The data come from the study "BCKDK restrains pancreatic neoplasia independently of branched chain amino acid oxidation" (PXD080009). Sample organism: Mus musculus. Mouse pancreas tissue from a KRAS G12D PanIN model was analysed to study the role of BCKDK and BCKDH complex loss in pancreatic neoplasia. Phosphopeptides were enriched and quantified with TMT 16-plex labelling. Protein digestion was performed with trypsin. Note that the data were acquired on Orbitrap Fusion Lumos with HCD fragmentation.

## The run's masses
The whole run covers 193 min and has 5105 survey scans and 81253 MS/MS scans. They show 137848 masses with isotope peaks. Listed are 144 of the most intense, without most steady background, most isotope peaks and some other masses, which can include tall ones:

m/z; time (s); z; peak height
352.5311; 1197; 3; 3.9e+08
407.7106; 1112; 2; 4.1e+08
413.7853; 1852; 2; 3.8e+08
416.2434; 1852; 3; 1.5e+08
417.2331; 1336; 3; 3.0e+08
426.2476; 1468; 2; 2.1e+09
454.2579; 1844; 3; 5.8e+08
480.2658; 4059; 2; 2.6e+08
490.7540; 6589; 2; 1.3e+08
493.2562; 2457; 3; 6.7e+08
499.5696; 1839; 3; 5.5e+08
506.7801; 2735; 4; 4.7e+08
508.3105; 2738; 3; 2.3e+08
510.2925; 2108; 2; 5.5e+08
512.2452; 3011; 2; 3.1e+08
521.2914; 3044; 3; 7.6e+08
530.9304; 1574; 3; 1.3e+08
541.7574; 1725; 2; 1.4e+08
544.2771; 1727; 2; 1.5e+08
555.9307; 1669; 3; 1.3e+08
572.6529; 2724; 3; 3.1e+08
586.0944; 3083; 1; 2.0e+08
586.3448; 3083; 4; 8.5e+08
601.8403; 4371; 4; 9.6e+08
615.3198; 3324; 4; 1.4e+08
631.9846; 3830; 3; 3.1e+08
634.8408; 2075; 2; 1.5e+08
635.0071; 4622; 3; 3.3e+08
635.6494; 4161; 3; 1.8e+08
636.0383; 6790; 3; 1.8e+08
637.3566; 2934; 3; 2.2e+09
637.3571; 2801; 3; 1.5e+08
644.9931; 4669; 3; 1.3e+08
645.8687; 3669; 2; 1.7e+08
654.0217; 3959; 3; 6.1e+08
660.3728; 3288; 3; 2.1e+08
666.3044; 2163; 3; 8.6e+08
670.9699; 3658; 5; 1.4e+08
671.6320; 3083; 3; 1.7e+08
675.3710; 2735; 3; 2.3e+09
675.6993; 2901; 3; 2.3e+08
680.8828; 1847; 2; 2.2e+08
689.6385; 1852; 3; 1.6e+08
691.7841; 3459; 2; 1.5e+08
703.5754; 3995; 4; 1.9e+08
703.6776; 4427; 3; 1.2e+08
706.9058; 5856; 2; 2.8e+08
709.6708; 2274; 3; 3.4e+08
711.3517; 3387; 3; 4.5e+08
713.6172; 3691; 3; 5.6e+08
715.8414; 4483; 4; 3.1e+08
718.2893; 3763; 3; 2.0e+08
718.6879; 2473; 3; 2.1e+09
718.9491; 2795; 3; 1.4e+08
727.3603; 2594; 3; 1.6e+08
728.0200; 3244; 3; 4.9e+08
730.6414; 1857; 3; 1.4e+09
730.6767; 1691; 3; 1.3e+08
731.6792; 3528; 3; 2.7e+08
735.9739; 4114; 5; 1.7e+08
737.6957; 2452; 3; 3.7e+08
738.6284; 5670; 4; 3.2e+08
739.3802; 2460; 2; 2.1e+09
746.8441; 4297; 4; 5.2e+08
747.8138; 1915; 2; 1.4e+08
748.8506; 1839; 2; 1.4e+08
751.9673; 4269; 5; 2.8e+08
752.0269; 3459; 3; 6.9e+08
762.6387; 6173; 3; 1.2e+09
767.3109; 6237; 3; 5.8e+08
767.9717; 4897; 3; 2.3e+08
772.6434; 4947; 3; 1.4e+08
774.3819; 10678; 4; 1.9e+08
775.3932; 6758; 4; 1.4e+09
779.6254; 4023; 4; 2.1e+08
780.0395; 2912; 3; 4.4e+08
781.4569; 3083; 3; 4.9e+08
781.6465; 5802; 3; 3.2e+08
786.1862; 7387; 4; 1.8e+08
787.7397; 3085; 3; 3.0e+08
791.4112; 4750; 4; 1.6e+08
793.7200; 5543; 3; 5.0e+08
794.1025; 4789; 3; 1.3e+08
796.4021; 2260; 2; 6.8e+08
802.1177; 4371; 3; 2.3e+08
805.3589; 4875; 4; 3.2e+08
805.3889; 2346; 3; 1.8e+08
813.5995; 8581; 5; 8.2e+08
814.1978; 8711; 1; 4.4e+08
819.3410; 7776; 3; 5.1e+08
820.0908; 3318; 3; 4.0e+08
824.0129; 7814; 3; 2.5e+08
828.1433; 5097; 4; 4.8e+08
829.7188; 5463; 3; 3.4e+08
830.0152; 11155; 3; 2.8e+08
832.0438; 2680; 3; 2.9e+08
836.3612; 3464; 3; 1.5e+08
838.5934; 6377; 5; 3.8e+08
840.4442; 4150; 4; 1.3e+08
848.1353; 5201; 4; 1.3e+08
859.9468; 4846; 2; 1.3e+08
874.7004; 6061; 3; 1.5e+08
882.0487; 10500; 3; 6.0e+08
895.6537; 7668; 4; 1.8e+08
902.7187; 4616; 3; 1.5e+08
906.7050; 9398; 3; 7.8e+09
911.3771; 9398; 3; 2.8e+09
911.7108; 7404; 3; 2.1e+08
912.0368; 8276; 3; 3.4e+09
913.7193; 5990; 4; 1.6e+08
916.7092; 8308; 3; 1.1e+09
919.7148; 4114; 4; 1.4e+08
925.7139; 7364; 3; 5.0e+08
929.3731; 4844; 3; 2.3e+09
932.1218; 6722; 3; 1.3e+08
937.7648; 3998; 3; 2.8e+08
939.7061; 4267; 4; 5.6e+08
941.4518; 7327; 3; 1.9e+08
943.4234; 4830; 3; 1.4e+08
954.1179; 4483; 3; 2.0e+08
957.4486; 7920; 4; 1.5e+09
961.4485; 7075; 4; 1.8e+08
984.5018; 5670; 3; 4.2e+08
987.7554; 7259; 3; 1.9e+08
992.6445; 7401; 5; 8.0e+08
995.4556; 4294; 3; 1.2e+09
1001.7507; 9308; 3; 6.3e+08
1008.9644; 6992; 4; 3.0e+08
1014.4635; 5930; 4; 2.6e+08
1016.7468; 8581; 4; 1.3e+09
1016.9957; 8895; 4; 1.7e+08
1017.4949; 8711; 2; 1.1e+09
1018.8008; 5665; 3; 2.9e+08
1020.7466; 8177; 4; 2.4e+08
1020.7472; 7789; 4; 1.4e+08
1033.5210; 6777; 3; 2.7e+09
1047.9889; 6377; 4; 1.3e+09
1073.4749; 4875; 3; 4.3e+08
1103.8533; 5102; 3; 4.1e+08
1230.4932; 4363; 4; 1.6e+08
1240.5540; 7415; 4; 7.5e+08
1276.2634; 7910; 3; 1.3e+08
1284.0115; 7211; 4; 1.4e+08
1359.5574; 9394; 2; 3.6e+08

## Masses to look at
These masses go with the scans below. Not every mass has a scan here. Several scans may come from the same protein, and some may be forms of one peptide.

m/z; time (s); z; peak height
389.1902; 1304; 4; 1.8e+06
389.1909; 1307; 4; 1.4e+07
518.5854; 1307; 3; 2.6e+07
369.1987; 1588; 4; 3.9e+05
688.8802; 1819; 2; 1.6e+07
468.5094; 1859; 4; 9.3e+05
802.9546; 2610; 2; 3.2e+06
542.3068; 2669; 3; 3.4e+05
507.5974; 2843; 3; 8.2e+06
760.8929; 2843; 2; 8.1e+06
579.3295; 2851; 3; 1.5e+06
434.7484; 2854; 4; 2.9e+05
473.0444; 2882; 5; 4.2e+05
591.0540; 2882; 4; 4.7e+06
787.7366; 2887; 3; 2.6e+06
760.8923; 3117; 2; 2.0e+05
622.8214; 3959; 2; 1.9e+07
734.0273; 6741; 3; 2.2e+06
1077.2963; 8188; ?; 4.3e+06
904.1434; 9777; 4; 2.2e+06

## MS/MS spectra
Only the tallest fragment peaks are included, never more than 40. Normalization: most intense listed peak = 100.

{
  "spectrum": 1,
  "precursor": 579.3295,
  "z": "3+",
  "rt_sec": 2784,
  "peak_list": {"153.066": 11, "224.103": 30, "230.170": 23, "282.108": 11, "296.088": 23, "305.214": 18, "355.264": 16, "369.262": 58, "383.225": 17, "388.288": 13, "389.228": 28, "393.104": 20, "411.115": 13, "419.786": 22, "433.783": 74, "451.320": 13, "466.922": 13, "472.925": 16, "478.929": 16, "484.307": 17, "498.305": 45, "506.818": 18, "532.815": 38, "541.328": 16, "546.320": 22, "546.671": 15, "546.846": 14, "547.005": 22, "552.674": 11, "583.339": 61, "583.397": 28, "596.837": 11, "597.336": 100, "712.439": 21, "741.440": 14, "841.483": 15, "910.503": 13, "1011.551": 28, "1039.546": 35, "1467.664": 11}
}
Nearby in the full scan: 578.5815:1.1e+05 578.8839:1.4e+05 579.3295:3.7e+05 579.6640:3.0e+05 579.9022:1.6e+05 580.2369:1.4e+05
What each peak is:
cleaved tag	305.214
b3-H3PO4	546.320
prec-H3PO4 3+	546.671
y7 2+	546.846
prec-H3PO4 3+ isotope	547.005
Peptide matches:
1. (+304.21)-TAS(+79.97)PPPPPK(+304.21)R, probability 0.55
2. (+304.21)-T(+79.97)ASPPPPPK(+304.21)R, probability 0.05
Protein: Serine/arginine repetitive matrix protein 1 (Srrm1, Q52KI8), if the peptide is right

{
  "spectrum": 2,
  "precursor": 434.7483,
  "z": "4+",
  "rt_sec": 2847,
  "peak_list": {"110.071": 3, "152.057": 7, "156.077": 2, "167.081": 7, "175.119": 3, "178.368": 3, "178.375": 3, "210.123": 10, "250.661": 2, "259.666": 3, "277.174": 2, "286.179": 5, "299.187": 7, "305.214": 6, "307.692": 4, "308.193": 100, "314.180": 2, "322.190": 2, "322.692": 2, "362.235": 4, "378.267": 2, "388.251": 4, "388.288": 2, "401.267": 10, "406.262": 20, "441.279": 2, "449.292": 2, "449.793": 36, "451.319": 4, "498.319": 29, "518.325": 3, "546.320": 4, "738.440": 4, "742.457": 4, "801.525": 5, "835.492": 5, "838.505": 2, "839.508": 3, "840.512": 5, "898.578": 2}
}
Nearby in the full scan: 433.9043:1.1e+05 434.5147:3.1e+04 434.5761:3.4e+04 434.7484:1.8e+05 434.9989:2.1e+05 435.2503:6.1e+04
What each peak is:
y1	175.119
cleaved tag	305.214
a1	378.267
y4 2+	401.267
b1	406.262
y5-NH3 2+	441.279
y5 2+	449.793
y6 2+	498.319
b3-H3PO4	546.320
y4	801.525
y5	898.578
Peptide matches:
1. (+304.21)-TAS(+79.97)PPPPPK(+304.21)R, probability 0.99
Protein: Serine/arginine repetitive matrix protein 1 (Srrm1, Q52KI8)

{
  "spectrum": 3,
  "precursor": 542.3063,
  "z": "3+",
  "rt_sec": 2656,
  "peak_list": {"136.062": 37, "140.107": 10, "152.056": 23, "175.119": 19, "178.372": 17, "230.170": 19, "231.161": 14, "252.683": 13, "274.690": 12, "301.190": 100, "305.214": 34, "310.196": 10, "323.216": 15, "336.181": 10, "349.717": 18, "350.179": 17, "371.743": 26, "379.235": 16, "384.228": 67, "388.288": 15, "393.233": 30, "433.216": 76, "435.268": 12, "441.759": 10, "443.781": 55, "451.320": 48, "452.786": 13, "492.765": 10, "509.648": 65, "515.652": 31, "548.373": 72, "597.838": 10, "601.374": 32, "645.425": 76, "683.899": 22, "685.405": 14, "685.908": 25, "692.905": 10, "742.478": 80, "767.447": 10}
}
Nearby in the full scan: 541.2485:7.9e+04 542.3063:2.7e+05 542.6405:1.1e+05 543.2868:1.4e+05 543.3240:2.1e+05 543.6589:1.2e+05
What each peak is:
b1 2+	231.161
y2 2+	274.690
b3-H3PO4 2+	301.190
cleaved tag	305.214
y3 2+	323.216
b4-H3PO4 2+	349.717
b3 2+	350.179
y4 2+	371.743
b5-H3PO4 2+	393.233
b5-H2O 2+	433.216
b6-H3PO4 2+	441.759
y1	451.320
prec-H3PO4 3+	509.648
y2	548.373
b3-H3PO4	601.374
y3	645.425
y4	742.478
Peptide matches:
1. (+304.21)-RAS(+79.97)PSPPPK(+304.21), probability 0.99
Protein: Serine/arginine repetitive matrix protein 1 (Srrm1, Q52KI8)

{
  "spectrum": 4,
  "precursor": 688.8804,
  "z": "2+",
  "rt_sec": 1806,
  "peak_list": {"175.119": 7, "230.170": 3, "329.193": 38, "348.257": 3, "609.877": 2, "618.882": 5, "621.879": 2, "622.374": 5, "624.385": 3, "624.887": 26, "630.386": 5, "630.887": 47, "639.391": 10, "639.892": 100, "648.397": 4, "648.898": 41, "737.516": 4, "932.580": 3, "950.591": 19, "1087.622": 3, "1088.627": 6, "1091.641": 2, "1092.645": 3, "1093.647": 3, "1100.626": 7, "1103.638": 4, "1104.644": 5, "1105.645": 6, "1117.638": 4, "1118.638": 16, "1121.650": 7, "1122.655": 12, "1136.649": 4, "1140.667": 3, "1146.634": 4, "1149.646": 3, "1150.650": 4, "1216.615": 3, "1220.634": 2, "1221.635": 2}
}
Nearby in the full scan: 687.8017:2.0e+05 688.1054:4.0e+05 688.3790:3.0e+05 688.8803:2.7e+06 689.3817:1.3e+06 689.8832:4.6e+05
What each peak is:
y1	175.119
y3	329.193
prec-H3PO4 2+	639.892
b1	737.516
b4-H3PO4	950.591
b6-H3PO4	1104.644
b6-H3PO4 isotope	1105.645
Peptide matches:
1. (+304.21)-K(+304.21)GSS(+79.97)PGR, probability 0.85
2. (+304.21)-K(+304.21)GS(+79.97)SPGR, probability 0.05
Protein: Serine/arginine repetitive matrix protein 1 (Srrm1, Q52KI8)

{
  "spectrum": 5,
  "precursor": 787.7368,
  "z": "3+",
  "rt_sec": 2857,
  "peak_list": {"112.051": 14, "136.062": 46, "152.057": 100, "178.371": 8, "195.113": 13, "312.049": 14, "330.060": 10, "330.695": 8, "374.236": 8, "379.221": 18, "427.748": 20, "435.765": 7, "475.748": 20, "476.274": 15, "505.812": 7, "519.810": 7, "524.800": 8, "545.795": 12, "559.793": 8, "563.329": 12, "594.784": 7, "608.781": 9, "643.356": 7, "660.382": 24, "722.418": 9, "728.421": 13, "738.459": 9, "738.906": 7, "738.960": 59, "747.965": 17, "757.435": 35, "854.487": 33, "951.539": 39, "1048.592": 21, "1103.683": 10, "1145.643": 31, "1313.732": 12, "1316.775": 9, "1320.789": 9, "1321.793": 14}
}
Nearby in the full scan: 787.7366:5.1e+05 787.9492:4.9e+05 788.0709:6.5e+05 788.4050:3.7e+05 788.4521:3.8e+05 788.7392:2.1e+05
What each peak is:
int(PP)	195.113
y6 2+	330.695
y7 2+	379.221
y8 2+	427.748
b5-H3PO4 2+	475.748
y9 2+	476.274
y10 2+	524.800
b7-H3PO4 2+	559.793
y5	563.329
b7 2+	608.781
y6-NH3	643.356
y6	660.382
y7	757.435
y8	854.487
y9	951.539
y10	1048.592
y11	1145.643
y13	1313.732
Peptide matches:
1. (+304.21)-RRS(+79.97)PS(+79.97)PAPPPPPPPPPPR, probability 0.90
Protein: Serine/arginine repetitive matrix protein 1 (Srrm1, Q52KI8)

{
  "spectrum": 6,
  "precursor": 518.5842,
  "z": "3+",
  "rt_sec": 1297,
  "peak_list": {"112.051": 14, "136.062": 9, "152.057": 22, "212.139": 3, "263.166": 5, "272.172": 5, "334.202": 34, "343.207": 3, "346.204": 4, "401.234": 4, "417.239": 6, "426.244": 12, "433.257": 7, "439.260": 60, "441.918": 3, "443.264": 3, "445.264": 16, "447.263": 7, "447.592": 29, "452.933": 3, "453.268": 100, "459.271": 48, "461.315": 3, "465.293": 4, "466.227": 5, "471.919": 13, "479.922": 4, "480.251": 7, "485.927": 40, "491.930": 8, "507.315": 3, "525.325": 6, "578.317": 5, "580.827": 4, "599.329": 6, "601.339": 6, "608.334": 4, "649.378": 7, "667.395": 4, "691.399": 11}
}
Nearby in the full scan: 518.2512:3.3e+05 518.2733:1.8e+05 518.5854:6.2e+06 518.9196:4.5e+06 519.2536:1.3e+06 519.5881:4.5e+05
What each peak is:
y4 2+	263.166
y2	272.172
b3-H3PO4 2+	334.202
y6-H3PO4 2+	346.204
b1	461.315
b5-H3PO4 2+	466.227
prec-H3PO4 3+	485.927
y4-H2O	507.315
y4	525.325
b3-H3PO4	667.395
y6-H3PO4	691.399
Peptide matches:
1. (+304.21)-RHS(+79.97)PS(+79.97)PRPR, probability 0.99
Protein: Serine/arginine repetitive matrix protein 1 (Srrm1, Q52KI8)

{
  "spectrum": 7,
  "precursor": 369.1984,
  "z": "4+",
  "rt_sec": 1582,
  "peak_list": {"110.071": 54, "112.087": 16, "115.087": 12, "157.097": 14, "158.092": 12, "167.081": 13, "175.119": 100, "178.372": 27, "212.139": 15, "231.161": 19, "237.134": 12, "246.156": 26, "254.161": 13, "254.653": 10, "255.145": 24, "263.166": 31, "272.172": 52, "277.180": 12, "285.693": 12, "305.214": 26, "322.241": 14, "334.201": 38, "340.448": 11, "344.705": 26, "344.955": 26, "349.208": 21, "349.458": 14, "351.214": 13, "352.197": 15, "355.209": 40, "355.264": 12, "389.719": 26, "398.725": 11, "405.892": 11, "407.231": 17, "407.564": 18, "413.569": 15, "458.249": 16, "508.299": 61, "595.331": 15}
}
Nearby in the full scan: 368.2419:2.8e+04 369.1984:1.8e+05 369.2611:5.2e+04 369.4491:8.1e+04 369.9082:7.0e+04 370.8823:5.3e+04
What each peak is:
H immonium	110.071
R-NH3 immonium	112.087
y1-NH3	158.092
y1	175.119
b1 2+	231.161
y2-H2O	254.161
y4-NH3 2+	254.653
y2-NH3	255.145
y4 2+	263.166
y2	272.172
cleaved tag	305.214
b3-H3PO4 2+	334.201
prec-H3PO4 4+	344.705
prec-H3PO4 4+ isotope	344.955
int(PRP)	351.214
y6 2+	355.209
y7-H3PO4 2+	389.719
y8-H3PO4 2+	458.249
y4-NH3	508.299
y5-NH3	595.331
Peptide matches:
1. (+304.21)-RHS(+79.97)PSPRPR, probability 0.98
Protein: Serine/arginine repetitive matrix protein 1 (Srrm1, Q52KI8)

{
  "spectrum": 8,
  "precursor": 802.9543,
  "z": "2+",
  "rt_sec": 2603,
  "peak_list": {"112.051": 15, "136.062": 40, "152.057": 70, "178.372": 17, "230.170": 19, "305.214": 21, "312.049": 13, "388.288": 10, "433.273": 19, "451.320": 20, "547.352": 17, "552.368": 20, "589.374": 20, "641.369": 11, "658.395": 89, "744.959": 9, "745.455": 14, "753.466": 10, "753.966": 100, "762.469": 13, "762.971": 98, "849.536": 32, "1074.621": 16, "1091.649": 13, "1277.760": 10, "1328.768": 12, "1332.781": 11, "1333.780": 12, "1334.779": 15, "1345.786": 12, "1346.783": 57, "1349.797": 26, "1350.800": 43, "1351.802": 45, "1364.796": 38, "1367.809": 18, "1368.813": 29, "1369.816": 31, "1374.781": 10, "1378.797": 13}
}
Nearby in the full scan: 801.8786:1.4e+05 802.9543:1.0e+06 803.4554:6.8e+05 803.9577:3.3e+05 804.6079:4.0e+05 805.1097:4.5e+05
What each peak is:
cleaved tag	305.214
b1	433.273
y1	451.320
y2	552.368
b2	589.374
b3-H3PO4	658.395
prec-H3PO4 2+	753.966
y5	849.536
Peptide matches:
1. (+304.21)-QRS(+79.97)PTVTK(+304.21), probability 0.99
Protein: Serine/arginine repetitive matrix protein 1 (Srrm1, Q52KI8)

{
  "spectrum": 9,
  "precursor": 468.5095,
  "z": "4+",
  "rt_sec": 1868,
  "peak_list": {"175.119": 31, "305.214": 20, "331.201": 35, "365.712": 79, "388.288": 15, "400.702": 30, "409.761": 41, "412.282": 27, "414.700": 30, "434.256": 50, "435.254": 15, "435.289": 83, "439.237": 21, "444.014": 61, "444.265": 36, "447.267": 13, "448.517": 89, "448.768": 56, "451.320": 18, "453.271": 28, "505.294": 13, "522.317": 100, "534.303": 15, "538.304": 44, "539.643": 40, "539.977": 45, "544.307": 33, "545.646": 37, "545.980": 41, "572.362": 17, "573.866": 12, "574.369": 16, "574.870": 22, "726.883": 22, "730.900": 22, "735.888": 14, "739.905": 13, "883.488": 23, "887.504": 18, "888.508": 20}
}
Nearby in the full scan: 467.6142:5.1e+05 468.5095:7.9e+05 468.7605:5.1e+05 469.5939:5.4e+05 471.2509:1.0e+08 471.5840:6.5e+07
What each peak is:
y1	175.119
cleaved tag	305.214
b3 2+	331.201
b4-H3PO4 2+	365.712
y4 2+	409.761
b4 2+	414.700
b1	434.256
prec-H3PO4 4+	444.014
prec-H3PO4 4+ isotope	444.265
b2	505.294
y6 2+	522.317
Peptide matches:
1. (+304.21)-EARS(+79.97)PQPNK(+304.21)R, probability 0.99
Protein: Serine/arginine repetitive matrix protein 1 (Srrm1, Q52KI8)

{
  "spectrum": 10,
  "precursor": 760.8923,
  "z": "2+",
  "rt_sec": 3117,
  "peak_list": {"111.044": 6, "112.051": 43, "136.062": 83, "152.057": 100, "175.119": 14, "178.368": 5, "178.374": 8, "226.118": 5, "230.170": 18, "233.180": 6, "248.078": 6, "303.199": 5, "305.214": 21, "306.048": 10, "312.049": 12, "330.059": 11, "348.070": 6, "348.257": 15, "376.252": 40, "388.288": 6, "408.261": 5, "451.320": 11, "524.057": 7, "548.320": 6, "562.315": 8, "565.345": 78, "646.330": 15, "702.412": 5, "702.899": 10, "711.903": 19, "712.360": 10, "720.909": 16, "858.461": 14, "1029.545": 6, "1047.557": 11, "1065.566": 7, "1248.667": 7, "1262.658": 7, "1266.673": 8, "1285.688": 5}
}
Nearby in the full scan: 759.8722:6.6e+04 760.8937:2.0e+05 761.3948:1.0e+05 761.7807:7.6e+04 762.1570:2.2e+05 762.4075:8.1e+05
What each peak is:
y1	175.119
cleaved tag	305.214
a1	348.257
b1	376.252
y5-NH3	548.320
y5	565.345
b4	702.412
prec-H3PO4 2+	711.903
b6-H3PO4	858.461
y10-H3PO4	1047.557
b10-H3PO4	1248.667
Peptide matches:
1. (+304.21)-APQTSS(+79.97)PPPVR, probability 0.70
2. (+304.21)-APQTS(+79.97)SPPPVR, probability 0.20
Protein: Serine/arginine repetitive matrix protein 1 (Srrm1, Q52KI8)

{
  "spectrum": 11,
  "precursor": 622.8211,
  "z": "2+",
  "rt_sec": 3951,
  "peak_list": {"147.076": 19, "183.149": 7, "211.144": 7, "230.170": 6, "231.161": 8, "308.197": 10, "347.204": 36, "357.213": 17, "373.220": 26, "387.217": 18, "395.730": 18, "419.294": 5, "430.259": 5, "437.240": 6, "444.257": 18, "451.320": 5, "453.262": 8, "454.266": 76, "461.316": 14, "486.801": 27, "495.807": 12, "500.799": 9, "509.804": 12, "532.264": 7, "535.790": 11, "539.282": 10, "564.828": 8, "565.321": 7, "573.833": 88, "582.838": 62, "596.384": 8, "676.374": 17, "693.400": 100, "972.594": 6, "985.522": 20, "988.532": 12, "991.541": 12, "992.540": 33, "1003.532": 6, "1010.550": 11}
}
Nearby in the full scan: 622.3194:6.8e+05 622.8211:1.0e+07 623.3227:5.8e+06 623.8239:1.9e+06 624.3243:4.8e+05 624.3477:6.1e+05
What each peak is:
y1	147.076
int(PI-CO)	183.149
int(PI)	211.144
int(PPI)	308.197
y3	357.213
b4-H3PO4 2+	395.730
y4-NH3	437.240
b5-H3PO4 2+	444.257
y4	454.266
b1	461.316
b6-H3PO4 2+	500.799
prec-H3PO4 2+	573.833
a2	596.384
b3-H3PO4	693.400
Peptide matches:
1. (+304.21)-RYS(+79.97)PPIQ, probability 0.95
Protein: Serine/arginine repetitive matrix protein 1 (Srrm1, Q52KI8)

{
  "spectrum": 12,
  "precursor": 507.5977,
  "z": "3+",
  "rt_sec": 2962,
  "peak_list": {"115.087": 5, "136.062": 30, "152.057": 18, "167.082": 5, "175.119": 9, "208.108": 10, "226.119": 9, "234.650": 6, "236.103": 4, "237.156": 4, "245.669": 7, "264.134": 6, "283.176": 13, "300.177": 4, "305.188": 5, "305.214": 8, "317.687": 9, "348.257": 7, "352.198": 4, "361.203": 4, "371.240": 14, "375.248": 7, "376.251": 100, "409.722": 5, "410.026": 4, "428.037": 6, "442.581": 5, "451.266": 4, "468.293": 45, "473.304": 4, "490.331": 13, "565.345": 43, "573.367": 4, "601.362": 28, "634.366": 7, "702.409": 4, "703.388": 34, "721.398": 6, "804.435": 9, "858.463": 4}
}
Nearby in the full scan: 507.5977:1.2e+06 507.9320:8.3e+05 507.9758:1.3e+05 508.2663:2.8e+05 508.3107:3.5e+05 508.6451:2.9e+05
What each peak is:
y1	175.119
int(PQ)	226.119
y4 2+	234.650
y5 2+	283.176
cleaved tag	305.214
y6-H3PO4 2+	317.687
a1	348.257
y7-H3PO4 2+	361.203
y3	371.240
b1	376.251
y4-NH3	451.266
y4	468.293
b2	473.304
y5	565.345
a3	573.367
b3	601.362
y6-H3PO4	634.366
b4	702.409
y7-H3PO4	721.398
b6-H3PO4	858.463
Peptide matches:
1. (+304.21)-APQTSS(+79.97)PPPVR, probability 0.98
Protein: Serine/arginine repetitive matrix protein 1 (Srrm1, Q52KI8)

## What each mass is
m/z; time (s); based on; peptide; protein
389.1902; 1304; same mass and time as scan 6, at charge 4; (+304.21)-RHS(+79.97)PS(+79.97)PRPR; Srrm1
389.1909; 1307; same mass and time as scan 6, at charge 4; (+304.21)-RHS(+79.97)PS(+79.97)PRPR; Srrm1
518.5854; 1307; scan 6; (+304.21)-RHS(+79.97)PS(+79.97)PRPR; Srrm1
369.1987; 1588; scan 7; (+304.21)-RHS(+79.97)PSPRPR; Srrm1
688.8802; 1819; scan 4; (+304.21)-K(+304.21)GSS(+79.97)PGR (site uncertain); Srrm1
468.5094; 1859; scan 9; (+304.21)-EARS(+79.97)PQPNK(+304.21)R; Srrm1
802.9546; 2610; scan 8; (+304.21)-QRS(+79.97)PTVTK(+304.21); Srrm1
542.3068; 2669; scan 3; (+304.21)-RAS(+79.97)PSPPPK(+304.21); Srrm1
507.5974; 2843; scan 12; (+304.21)-APQTSS(+79.97)PPPVR; Srrm1
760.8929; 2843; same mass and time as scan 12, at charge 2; (+304.21)-APQTSS(+79.97)PPPVR; Srrm1
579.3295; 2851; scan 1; (+304.21)-TAS(+79.97)PPPPPK(+304.21)R (uncertain); Srrm1, if the peptide is right
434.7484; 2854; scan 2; (+304.21)-TAS(+79.97)PPPPPK(+304.21)R; Srrm1
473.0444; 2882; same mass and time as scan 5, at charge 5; (+304.21)-RRS(+79.97)PS(+79.97)PAPPPPPPPPPPR; Srrm1
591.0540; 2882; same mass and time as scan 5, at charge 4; (+304.21)-RRS(+79.97)PS(+79.97)PAPPPPPPPPPPR; Srrm1
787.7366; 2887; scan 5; (+304.21)-RRS(+79.97)PS(+79.97)PAPPPPPPPPPPR; Srrm1
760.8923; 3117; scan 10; (+304.21)-APQTSS(+79.97)PPPVR (site uncertain); Srrm1
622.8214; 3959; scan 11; (+304.21)-RYS(+79.97)PPIQ; Srrm1
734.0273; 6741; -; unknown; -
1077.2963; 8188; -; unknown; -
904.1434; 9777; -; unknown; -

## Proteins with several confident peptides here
- Scans 2, 3, 4, 5, 6, 7, 8, 9, 10, 11 and 12: 9 peptides of Serine/arginine repetitive matrix protein 1 (Srrm1, Q52KI8). These scans cover residues 570-587, 614-620, 633-651, 662-669, 681-687 and 691-719 of its 946 residues. Scan 1 may belong here too.